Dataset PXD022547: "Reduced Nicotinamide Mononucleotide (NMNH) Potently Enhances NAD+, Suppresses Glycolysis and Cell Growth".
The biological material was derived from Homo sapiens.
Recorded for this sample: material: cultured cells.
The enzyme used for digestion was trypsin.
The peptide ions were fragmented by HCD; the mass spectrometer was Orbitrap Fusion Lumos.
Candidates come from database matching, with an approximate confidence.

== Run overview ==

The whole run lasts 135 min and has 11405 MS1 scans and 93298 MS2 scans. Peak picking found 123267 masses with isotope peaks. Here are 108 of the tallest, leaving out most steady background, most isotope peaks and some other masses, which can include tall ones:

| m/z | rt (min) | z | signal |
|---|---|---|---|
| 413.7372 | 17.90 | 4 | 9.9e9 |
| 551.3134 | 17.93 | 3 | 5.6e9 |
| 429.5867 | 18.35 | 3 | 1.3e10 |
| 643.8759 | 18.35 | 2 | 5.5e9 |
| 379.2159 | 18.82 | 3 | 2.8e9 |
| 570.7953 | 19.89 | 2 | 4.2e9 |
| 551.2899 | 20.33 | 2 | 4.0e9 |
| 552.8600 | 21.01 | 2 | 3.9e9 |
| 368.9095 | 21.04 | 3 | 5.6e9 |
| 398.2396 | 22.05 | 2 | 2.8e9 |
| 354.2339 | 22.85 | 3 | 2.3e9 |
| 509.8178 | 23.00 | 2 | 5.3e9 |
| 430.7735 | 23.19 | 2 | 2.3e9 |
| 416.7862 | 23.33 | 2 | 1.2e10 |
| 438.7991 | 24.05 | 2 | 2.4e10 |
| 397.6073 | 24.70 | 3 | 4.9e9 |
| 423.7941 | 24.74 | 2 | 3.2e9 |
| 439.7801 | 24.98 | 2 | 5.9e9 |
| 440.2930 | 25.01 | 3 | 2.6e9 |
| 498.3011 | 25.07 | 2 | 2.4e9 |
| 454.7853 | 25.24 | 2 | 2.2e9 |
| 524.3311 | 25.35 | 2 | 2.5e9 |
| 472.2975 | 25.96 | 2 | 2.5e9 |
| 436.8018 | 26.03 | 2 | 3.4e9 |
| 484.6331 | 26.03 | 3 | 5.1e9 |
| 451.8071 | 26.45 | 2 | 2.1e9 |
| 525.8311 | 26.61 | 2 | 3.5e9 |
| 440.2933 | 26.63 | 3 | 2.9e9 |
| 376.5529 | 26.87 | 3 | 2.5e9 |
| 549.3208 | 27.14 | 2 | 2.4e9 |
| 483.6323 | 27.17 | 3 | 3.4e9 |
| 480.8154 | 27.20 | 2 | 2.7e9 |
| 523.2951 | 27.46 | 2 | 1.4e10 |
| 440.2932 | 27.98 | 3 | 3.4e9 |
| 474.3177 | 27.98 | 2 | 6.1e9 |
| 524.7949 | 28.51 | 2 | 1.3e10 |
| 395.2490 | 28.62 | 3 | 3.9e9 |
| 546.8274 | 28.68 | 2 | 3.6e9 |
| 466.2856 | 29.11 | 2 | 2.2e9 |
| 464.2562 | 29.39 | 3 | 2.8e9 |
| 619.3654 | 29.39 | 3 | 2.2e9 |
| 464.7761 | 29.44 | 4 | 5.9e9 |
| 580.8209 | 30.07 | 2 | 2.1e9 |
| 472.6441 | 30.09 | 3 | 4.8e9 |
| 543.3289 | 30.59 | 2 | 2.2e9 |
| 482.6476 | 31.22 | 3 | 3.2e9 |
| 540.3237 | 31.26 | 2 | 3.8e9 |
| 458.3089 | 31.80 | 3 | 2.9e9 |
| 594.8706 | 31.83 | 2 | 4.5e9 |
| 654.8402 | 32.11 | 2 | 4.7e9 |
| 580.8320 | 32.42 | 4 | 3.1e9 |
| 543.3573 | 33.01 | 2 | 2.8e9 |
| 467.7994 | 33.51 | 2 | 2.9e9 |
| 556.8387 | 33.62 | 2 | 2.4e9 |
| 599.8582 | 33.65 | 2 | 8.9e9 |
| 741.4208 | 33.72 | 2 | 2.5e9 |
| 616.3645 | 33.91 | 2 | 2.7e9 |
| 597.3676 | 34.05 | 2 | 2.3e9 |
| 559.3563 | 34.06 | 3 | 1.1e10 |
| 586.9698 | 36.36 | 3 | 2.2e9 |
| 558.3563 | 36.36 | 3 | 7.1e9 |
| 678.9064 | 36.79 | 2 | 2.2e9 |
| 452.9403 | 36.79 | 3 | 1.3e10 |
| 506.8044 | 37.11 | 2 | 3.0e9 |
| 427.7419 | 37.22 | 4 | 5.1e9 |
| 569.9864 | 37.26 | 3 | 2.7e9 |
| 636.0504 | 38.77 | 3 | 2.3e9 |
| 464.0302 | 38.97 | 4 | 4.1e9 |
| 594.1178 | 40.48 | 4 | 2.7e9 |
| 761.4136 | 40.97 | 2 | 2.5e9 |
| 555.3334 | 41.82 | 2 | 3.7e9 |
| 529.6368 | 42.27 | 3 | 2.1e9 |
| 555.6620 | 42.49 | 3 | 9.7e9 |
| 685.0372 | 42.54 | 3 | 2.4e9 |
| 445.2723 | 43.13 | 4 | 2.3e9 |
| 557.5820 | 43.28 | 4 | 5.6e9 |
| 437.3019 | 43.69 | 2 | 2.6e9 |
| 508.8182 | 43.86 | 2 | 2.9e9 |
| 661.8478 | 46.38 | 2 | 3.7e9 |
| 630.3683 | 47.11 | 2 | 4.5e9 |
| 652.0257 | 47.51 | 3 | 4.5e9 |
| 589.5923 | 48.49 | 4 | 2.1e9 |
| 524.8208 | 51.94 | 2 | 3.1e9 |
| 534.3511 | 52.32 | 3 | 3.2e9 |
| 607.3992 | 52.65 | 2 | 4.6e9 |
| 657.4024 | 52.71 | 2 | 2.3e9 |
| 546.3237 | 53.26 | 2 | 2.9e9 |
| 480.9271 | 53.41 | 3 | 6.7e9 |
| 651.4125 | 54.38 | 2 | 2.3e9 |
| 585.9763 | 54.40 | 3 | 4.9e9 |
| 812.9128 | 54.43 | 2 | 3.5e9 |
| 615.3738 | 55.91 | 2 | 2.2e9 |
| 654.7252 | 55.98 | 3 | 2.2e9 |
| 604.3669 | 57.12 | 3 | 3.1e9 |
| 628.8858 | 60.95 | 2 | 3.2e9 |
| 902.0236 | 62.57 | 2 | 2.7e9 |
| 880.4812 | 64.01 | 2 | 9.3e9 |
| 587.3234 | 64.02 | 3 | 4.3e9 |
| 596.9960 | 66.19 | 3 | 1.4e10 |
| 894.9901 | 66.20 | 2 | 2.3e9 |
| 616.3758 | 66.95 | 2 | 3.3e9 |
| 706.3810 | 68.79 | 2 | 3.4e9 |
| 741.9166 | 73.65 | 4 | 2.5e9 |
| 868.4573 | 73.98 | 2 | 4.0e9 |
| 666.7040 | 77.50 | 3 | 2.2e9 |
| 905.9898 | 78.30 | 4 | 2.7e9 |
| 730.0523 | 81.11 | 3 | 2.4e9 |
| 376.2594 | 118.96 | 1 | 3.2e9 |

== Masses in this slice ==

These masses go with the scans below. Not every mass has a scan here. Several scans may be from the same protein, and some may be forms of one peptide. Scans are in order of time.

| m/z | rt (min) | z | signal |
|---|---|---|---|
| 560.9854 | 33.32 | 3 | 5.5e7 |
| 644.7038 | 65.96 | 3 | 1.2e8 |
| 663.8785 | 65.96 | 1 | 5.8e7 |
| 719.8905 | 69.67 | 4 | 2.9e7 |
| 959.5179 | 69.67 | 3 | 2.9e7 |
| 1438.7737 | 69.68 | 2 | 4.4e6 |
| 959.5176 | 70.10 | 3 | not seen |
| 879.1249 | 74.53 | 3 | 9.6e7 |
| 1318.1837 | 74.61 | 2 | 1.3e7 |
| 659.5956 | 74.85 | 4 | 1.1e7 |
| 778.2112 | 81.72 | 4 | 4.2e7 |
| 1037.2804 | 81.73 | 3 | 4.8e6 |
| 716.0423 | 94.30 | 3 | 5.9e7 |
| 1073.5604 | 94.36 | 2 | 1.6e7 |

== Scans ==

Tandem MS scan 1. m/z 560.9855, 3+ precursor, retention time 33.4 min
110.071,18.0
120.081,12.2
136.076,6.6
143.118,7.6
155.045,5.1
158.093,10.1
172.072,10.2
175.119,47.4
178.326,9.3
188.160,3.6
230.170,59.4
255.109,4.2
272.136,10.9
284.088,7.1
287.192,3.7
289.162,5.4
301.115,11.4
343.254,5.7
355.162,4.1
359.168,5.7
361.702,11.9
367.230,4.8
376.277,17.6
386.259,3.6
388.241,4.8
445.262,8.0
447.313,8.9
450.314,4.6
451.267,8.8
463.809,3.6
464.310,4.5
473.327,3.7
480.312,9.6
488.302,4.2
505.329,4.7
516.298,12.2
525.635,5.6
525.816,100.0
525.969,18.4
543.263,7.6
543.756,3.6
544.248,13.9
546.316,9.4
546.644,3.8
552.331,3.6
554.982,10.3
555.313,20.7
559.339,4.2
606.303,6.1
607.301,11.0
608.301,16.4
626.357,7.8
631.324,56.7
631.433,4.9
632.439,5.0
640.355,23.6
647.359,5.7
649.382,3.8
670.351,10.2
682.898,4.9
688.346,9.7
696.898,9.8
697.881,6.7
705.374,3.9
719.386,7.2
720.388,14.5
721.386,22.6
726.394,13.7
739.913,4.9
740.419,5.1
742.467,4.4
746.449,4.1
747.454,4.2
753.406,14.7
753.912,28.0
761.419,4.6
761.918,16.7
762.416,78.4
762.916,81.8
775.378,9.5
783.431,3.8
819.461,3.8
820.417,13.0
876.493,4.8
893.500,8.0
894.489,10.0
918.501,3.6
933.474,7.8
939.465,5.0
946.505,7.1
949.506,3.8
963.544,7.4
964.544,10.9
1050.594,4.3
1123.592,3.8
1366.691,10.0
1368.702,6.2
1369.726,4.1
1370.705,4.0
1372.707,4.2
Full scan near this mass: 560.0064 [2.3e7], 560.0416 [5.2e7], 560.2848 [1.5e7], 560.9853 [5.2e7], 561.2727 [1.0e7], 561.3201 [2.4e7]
Fragment matches: {"F immonium": 120.081, "y1-NH3": 158.093, "y1": 175.119, "cleaved tag": 230.170, "y2-NH3": 272.136, "b1": 287.192, "y2": 289.162, "internal GAN[+0.9840]G": 301.115, "b2": 388.241, "b3": 445.262, "y6-H2O++": 488.302, "b4": 516.298, "y7++": 525.816, "precursor-H2O+++": 554.982, "precursor-NH3+++": 555.313, "b5": 631.324, "b9++": 640.355, "y10++": 647.359, "b6": 688.346, "b10++": 696.898, "y11++": 697.881, "b7": 775.378}
Peptide candidates:
1) [+229.1629]-GTGAN[+0.9840]GSFK[+229.1629]LNR (0.99)
Source protein: Histone H1.10 (H1-10, Q92522)

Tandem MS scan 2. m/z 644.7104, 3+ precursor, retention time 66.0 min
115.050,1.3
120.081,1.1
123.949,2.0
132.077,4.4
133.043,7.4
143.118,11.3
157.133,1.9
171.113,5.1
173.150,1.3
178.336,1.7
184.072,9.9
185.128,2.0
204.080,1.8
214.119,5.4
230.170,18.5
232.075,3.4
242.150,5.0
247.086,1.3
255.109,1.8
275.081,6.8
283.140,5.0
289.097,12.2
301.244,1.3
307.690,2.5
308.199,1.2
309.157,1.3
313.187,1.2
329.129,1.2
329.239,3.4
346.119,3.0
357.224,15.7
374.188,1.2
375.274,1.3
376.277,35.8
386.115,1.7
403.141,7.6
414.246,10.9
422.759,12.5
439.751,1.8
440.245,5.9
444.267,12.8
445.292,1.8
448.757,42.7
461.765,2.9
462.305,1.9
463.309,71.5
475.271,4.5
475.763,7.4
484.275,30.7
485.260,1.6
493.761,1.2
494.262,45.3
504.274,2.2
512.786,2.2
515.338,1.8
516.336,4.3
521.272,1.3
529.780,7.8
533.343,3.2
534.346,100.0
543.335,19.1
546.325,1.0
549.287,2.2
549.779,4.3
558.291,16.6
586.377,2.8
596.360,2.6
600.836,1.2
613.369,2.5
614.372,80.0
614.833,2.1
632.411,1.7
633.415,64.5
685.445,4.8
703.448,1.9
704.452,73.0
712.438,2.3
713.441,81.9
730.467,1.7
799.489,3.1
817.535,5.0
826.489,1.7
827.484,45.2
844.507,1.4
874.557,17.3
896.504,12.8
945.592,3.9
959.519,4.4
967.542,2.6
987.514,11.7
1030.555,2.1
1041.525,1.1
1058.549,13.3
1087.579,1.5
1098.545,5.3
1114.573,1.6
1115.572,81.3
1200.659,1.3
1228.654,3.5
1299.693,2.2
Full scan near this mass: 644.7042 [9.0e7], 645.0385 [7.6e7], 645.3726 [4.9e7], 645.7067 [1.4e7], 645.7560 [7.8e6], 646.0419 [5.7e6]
Fragment matches: no assignments
Peptide candidates: no reliable match
Seems to contain ions of: [+229.1629]-VDVAVNC[+57.0215]AGIAVASK[+229.1629], 3+, precursor 644.70. Ions: y1 376.277, b2 444.267, y2 463.309, y3 534.346, b3 543.335, b4 614.372, y4 633.415, y5 704.452, b5 713.441, y6 817.535, b6 827.484, y7 874.557, y8 945.592, b7 987.514, b8 1058.549, b9 1115.572, b10 1228.654, b11 1299.693

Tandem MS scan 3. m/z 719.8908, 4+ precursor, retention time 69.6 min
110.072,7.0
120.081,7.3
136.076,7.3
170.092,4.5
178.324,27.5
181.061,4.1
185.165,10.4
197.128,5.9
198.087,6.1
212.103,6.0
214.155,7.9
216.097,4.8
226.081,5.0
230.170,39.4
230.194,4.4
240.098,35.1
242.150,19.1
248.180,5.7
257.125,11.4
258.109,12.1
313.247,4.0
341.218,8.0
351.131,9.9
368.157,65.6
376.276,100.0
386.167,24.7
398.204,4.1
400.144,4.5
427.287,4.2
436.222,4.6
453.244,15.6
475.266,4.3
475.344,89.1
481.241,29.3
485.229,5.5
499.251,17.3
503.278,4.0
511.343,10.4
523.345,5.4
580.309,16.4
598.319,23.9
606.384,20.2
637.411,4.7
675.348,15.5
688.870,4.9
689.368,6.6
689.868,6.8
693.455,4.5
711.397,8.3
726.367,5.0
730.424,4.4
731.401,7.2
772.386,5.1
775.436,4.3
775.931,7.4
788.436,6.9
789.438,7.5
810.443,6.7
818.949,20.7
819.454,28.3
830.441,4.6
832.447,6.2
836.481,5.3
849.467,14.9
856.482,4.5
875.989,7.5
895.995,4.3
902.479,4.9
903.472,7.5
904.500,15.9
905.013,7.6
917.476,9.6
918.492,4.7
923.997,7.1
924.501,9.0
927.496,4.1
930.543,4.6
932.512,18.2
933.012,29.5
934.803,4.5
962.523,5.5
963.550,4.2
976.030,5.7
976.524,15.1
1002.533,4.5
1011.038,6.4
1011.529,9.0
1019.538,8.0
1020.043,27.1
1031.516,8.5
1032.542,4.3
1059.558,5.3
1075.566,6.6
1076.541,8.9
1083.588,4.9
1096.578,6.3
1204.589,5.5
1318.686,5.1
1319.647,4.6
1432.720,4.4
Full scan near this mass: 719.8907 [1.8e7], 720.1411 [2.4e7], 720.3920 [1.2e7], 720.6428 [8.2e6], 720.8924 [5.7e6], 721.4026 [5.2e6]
Fragment matches: {"internal QS-H2O": 198.087, "internal QI-CO": 214.155, "internal QS": 216.097, "cleaved tag": 230.170, "b2-H2O": 240.098, "internal QI": 242.150, "internal QQ": 257.125, "b2": 258.109, "internal QIV": 341.218, "b3-H2O": 368.157, "y1": 376.276, "b3": 386.167, "y2": 475.344, "b4-H2O": 481.241, "b4": 499.251, "b5-H2O": 580.309, "b5": 598.319, "y3": 606.384, "internal SK[+229.1629]DD": 675.348, "b6": 711.397, "y9++": 775.436, "y9++ 13C": 775.931, "y10-NH3++": 810.443, "y10++": 818.949, "y10++ 13C": 819.454, "y5-NH3": 832.447, "y5": 849.467, "y13-NH3++": 923.997, "y13-NH3++ 13C": 924.501, "y13++": 932.512, "y13++ 13C": 933.012, "y14++": 976.030, "y15-NH3++": 1011.038, "y15++": 1019.538, "y7-H2O": 1059.558, "y16++": 1083.588}
Peptide candidates:
1) EQQIVIQSSGGLSK[+229.1629]DDIENMVK[+229.1629] (0.99)
Source protein: Stress-70 protein, mitochondrial (HSPA9, P38646)

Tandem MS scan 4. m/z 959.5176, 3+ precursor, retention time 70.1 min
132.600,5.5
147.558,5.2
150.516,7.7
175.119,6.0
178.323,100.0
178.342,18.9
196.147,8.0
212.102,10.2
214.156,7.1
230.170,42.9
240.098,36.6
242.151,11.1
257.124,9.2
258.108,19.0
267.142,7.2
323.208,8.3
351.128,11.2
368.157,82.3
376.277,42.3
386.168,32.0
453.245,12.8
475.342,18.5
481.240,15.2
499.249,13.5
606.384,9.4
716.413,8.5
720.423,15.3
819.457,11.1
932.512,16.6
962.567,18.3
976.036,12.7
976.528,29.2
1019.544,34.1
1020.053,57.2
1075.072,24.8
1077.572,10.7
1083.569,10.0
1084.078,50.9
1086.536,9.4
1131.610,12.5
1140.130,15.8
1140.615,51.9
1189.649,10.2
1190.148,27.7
Same neutral mass as scan 3, at another charge. The peaks in common include scan 3's b4, y1, y2, y3, y13++, y14++, y15++ and y16++.
Fragment matches: {"internal QI-CO": 214.156, "cleaved tag": 230.170, "b2-H2O": 240.098, "internal QI": 242.151, "internal QQ": 257.124, "b2": 258.108, "b3-H2O": 368.157, "y1": 376.277, "b3": 386.168, "y2": 475.342, "b4-H2O": 481.240, "b4": 499.249, "y3": 606.384, "y4": 720.423, "y13++": 932.512, "y6": 962.567, "y14++": 976.036, "y15++": 1019.544, "y15++ 13C": 1020.053, "y16-NH3++": 1075.072, "y7": 1077.572, "y16++": 1083.569, "y17-NH3++": 1131.610, "y17++": 1140.130, "y18++": 1189.649, "y18++ 13C": 1190.148}
Peptide candidates:
1) EQQIVIQSSGGLSK[+229.1629]DDIENMVK[+229.1629] (0.99)
Source protein: Stress-70 protein, mitochondrial (HSPA9, P38646)

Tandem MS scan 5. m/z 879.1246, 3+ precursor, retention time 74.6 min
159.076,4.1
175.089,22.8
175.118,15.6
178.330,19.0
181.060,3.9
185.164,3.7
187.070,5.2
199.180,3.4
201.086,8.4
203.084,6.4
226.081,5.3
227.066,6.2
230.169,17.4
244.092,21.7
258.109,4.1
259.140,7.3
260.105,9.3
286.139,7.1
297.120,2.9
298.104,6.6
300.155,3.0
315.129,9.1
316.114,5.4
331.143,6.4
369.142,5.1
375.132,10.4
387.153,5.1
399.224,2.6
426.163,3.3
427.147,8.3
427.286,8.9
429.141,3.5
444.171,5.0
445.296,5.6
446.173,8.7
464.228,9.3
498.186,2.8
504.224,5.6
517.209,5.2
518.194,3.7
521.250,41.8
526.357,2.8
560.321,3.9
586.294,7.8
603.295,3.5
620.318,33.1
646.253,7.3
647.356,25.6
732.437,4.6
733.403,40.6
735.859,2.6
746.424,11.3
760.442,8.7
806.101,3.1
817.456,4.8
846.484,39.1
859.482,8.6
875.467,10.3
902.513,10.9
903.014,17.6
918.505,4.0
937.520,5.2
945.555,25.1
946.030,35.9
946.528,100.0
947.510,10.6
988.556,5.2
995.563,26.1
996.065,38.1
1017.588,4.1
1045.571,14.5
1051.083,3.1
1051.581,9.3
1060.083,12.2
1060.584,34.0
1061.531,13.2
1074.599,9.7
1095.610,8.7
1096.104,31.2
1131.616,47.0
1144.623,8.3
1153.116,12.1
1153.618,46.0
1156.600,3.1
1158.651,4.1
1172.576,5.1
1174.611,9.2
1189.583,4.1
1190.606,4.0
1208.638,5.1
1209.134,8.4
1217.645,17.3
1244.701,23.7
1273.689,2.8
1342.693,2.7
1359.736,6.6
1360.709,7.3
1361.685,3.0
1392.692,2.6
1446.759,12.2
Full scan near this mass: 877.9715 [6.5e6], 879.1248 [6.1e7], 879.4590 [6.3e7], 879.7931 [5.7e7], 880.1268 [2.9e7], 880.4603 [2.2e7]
Fragment matches: {"internal DA-CO": 159.076, "a2": 175.089, "y1": 175.118, "internal DA": 187.070, "internal AE": 201.086, "b2": 203.084, "cleaved tag": 230.169, "internal QD": 244.092, "y2-NH3": 259.140, "internal MQ": 260.105, "internal DIG": 286.139, "internal DAE-H2O": 298.104, "internal AEV": 300.155, "internal QDA": 315.129, "internal DAE": 316.114, "b3": 331.143, "internal MQD": 375.132, "internal IGEV": 399.224, "internal SK[+229.1629]-H2O": 427.286, "b4-NH3": 429.141, "internal QDAE": 444.171, "internal SK[+229.1629]": 445.296, "b4": 446.173, "y4": 464.228, "y5-NH3": 504.224, "b5": 517.209, "y5": 521.250, "internal K[+229.1629]SD": 560.321, "y6-NH3": 603.295, "y6": 620.318, "b6": 646.253, "internal SK[+229.1629]SD": 647.356, "y7": 733.403, "y8": 846.484, "y15++": 902.513, "y15++ 13C": 903.014, "y16-NH3++": 937.520, "y9": 945.555, "y16++": 946.030, "y17++": 995.563, "y17++ 13C": 996.065, "y18-H2O++": 1051.083, "y18++": 1060.083, "y10": 1074.599, "y19++": 1095.610, "y11": 1131.616, "y20++": 1153.116, "b9-NH3": 1172.576, "y21-NH3++": 1208.638, "y21-NH3++ 13C": 1209.134, "y12": 1244.701, "y13-NH3": 1342.693, "y13": 1359.736, "y14": 1446.759}
Peptide candidates:
1) AMQDAEVSK[+229.1629]SDIGEVILVGGMTR (0.99)
Source protein: Stress-70 protein, mitochondrial (HSPA9, P38646)

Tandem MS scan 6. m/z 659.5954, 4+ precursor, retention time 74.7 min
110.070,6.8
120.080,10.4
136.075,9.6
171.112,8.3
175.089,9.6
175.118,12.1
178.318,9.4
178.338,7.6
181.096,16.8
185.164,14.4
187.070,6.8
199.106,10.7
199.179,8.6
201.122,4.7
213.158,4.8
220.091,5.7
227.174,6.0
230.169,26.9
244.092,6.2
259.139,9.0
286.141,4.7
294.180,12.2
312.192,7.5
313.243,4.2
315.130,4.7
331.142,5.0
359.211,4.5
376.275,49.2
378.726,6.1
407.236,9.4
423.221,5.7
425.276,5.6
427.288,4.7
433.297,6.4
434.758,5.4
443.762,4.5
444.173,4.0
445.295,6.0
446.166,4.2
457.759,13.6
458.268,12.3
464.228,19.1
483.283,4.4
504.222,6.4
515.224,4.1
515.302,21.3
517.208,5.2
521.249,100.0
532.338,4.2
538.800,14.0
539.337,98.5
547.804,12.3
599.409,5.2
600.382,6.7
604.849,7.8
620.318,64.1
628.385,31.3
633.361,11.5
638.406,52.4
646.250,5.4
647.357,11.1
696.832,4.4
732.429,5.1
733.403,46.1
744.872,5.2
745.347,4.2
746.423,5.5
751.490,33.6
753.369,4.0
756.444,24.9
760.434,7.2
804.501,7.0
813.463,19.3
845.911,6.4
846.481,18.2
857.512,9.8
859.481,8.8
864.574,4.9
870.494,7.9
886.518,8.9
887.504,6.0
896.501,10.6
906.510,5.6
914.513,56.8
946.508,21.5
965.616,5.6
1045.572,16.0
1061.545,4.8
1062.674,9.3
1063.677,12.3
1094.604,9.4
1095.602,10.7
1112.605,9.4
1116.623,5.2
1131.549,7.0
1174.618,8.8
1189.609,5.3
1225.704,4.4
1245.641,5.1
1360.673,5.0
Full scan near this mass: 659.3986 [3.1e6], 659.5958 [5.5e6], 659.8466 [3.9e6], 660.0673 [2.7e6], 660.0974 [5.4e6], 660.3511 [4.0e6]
The same neutral mass as scan 5, at another charge and at about the same time. The peaks in common include scan 5's b6, y1, y4, y5, y6, y7, y8 and y19++.
Fragment matches: {"a2": 175.089, "y1": 175.118, "cleaved tag": 230.169, "y2-NH3": 259.139, "internal DIG": 286.141, "internal QDA": 315.130, "b3": 331.142, "internal QDAE": 444.173, "b4": 446.166, "y4": 464.228, "y5-NH3": 504.222, "b5": 517.208, "y5": 521.249, "y6": 620.318, "b6": 646.250, "internal SK[+229.1629]SD": 647.357, "y7": 733.403, "b14++": 845.911, "y8": 846.481, "y19++": 1095.602, "b9": 1189.609}
Peptide candidates:
1) AMQDAEVSK[+229.1629]SDIGEVILVGGMTR (0.99)
Source protein: Stress-70 protein, mitochondrial (HSPA9, P38646)

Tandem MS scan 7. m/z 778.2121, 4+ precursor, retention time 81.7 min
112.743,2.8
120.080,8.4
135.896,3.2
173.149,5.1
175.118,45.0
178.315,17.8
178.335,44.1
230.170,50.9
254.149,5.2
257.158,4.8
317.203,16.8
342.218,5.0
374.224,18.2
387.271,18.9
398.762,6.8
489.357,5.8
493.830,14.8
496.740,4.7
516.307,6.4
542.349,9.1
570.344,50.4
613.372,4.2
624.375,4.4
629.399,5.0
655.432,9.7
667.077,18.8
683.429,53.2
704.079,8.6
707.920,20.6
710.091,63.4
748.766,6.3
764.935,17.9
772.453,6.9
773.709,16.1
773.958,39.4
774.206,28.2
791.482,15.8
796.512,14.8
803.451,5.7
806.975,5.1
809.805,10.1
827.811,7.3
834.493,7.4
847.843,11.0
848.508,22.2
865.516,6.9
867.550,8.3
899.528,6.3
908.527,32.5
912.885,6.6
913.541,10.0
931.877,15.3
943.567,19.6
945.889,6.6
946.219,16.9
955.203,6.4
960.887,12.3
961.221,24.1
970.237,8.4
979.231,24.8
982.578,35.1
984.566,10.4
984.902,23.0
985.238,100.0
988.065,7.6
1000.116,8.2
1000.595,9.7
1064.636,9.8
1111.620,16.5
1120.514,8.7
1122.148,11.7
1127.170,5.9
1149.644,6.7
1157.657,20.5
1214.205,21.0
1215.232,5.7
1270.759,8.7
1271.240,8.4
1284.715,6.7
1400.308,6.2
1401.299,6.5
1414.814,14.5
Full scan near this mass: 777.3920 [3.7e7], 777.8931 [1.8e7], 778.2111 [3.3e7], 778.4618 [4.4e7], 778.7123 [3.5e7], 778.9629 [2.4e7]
Fragment matches: {"y1": 175.118, "cleaved tag": 230.170, "internal GPV": 254.149, "y2-NH3": 257.158, "b1": 317.203, "b2": 374.224, "y3": 387.271, "y6++": 493.830, "y4": 516.307, "a4": 542.349, "b4": 570.344, "y5": 629.399, "a5": 655.432, "y13+++": 667.077, "b5": 683.429, "y10++": 707.920, "y14+++": 710.091, "y11++": 764.935, "precursor-H2O++++": 773.709, "precursor-NH3++++": 773.958, "precursor-NH3++++ 13C": 774.206, "b11++": 791.482, "b6": 796.512, "y17+++": 809.805, "b17+++": 827.811, "b12++": 848.508, "b18+++": 865.516, "b7": 867.550, "b19+++": 908.527, "y20+++": 912.885, "y21+++": 931.877, "y12++": 943.567, "b20+++": 946.219, "b21+++": 979.231, "b8": 982.578, "y13++": 1000.116, "y14++": 1064.636, "b9": 1111.620, "y15++": 1122.148, "y16++": 1157.657, "y17++": 1214.205, "y18++": 1270.759, "y10": 1414.814}
Peptide candidates:
1) [+229.1629]-SGPVILADEIK[+229.1629]NPAMEK[+229.1629]LELVR (0.99)
Source protein: Arfaptin-1 (ARFIP1, P53367)

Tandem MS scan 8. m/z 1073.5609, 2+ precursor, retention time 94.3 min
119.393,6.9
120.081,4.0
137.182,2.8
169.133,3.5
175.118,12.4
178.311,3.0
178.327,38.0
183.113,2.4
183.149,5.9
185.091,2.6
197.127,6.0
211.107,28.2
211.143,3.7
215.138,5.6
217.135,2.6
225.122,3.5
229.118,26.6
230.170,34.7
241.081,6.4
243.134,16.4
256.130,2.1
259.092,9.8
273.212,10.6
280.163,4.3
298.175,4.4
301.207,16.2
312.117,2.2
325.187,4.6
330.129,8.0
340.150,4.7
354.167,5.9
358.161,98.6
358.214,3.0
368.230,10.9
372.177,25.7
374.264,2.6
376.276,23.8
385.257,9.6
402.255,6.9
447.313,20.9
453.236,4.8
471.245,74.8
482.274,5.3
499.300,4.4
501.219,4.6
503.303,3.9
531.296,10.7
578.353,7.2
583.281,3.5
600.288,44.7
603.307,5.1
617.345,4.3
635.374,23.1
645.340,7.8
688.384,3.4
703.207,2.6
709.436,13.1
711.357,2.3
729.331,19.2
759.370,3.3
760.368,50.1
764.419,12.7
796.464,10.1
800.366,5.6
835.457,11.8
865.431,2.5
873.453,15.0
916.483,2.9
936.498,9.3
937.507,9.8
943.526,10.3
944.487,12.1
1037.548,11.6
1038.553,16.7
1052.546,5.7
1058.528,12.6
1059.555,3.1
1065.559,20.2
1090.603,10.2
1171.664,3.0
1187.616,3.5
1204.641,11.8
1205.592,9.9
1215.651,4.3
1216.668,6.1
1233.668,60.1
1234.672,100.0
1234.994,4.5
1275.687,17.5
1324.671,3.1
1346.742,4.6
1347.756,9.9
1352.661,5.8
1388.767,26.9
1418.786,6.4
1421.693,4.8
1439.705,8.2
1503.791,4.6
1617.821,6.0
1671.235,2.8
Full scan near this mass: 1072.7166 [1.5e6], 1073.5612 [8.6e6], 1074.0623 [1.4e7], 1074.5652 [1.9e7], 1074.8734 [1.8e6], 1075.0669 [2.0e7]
Fragment matches: {"b2-H2O": 211.107, "b2": 229.118, "cleaved tag": 230.170, "internal PVT-H2O": 280.163, "internal PVT": 298.175, "internal EEA-H2O": 312.117, "internal EEA": 330.129, "b3-H2O": 340.150, "internal ELE-H2O": 354.167, "b3": 358.161, "internal ELE": 372.177, "y1": 376.276, "y2": 447.313, "b4-H2O": 453.236, "b4": 471.245, "internal ELEE": 501.219, "y3": 578.353, "b5": 600.288, "y10++": 617.345, "y4": 635.374, "b6": 729.331, "y5": 764.419, "b7": 800.366, "y6": 835.457, "y7": 936.498, "y7 13C": 937.507, "y8": 1037.548, "y10-H2O": 1215.651, "y10": 1233.668, "y11": 1346.742}
Peptide candidates:
1) [+42.0106]-SVELEEALPVTTAEGMAK[+229.1629] (0.99)
Source protein: Histone H1.10 (H1-10, Q92522)

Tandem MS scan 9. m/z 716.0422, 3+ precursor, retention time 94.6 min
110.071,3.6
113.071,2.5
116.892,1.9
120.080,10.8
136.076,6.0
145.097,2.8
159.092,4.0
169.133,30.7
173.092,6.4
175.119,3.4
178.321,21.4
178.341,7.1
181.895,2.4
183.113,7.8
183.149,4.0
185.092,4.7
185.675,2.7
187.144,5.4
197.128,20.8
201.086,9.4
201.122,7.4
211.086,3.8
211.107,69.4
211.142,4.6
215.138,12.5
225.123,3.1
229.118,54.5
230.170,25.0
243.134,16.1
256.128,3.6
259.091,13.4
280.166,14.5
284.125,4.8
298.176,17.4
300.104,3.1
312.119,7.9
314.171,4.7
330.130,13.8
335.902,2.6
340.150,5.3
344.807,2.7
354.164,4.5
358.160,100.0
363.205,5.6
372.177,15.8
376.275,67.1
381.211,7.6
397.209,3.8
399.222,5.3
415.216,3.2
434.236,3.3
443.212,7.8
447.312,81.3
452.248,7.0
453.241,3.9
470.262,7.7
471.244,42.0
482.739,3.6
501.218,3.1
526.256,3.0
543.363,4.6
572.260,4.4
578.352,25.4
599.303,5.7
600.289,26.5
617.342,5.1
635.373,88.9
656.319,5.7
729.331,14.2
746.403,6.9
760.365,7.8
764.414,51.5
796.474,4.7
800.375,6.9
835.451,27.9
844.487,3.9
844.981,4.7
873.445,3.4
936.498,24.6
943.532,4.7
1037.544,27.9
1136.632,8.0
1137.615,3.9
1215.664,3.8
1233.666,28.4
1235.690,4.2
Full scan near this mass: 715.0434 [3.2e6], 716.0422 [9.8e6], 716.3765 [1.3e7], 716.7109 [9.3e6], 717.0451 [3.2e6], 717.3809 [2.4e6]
Same neutral mass as scan 8, in a different charge state and at about the same time. The peaks in common include scan 8's y3, y4, y5, y6, y7, y8, y10 and y10++.
Fragment matches: {"internal TA-CO": 145.097, "internal PV-CO": 169.133, "internal TA": 173.092, "internal LP-CO": 183.149, "internal PV": 197.128, "internal EA": 201.086, "a2": 201.122, "b2-H2O": 211.107, "internal LP": 211.142, "internal EL-CO": 215.138, "internal EL-H2O": 225.123, "b2": 229.118, "cleaved tag": 230.170, "internal EL": 243.134, "internal EE": 259.091, "internal PVT-H2O": 280.166, "internal PVT": 298.176, "internal EEA-H2O": 312.119, "internal EAL": 314.171, "internal EEA": 330.130, "b3-H2O": 340.150, "internal ELE-H2O": 354.164, "b3": 358.160, "internal ELE": 372.177, "y1": 376.275, "internal PVTT": 399.222, "internal LEEA": 443.212, "y2": 447.312, "internal PVTTA": 470.262, "b4": 471.244, "internal ELEE": 501.218, "y3": 578.352, "internal PVTTAE": 599.303, "b5": 600.289, "y10++": 617.342, "y4": 635.373, "b6": 729.331, "y5-H2O": 746.403, "y5": 764.414, "b7": 800.375, "y6": 835.451, "y7": 936.498, "y8": 1037.544, "y10-H2O": 1215.664, "y10": 1233.666}
Peptide candidates:
1) [+42.0106]-SVELEEALPVTTAEGMAK[+229.1629] (0.99)
Source protein: Histone H1.10 (H1-10, Q92522)

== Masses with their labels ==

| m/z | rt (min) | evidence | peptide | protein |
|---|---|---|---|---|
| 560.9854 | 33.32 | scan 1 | [+229.1629]-GTGAN[+0.9840]GSFK[+229.1629]LNR | H1-10 |
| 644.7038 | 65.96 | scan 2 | not assigned | - |
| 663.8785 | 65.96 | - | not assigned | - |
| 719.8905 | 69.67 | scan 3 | EQQIVIQSSGGLSK[+229.1629]DDIENMVK[+229.1629] | HSPA9 |
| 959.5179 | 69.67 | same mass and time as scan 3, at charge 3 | EQQIVIQSSGGLSK[+229.1629]DDIENMVK[+229.1629] | HSPA9 |
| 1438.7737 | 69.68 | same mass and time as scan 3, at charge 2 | EQQIVIQSSGGLSK[+229.1629]DDIENMVK[+229.1629] | HSPA9 |
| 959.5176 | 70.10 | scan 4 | EQQIVIQSSGGLSK[+229.1629]DDIENMVK[+229.1629] | HSPA9 |
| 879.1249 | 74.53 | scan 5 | AMQDAEVSK[+229.1629]SDIGEVILVGGMTR | HSPA9 |
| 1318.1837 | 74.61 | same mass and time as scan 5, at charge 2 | AMQDAEVSK[+229.1629]SDIGEVILVGGMTR | HSPA9 |
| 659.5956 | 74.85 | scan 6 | AMQDAEVSK[+229.1629]SDIGEVILVGGMTR | HSPA9 |
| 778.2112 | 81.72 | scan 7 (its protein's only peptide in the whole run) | [+229.1629]-SGPVILADEIK[+229.1629]NPAMEK[+229.1629]LELVR | ARFIP1 (rests on one peptide) |
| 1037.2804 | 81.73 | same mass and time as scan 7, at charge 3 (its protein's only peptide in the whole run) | [+229.1629]-SGPVILADEIK[+229.1629]NPAMEK[+229.1629]LELVR | ARFIP1 (rests on one peptide) |
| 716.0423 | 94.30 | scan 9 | [+42.0106]-SVELEEALPVTTAEGMAK[+229.1629] | H1-10 |
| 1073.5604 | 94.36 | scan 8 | [+42.0106]-SVELEEALPVTTAEGMAK[+229.1629] | H1-10 |

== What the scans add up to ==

- Scans 1, 8 and 9: 2 peptides of Histone H1.10 (H1-10, Q92522). These scans cover residues 2-19 and 107-118 of its 213 residues.
- Scans 3, 4, 5 and 6: 2 peptides of Stress-70 protein, mitochondrial (HSPA9, P38646). These scans cover residues 369-391 and 542-563 of its 679 residues.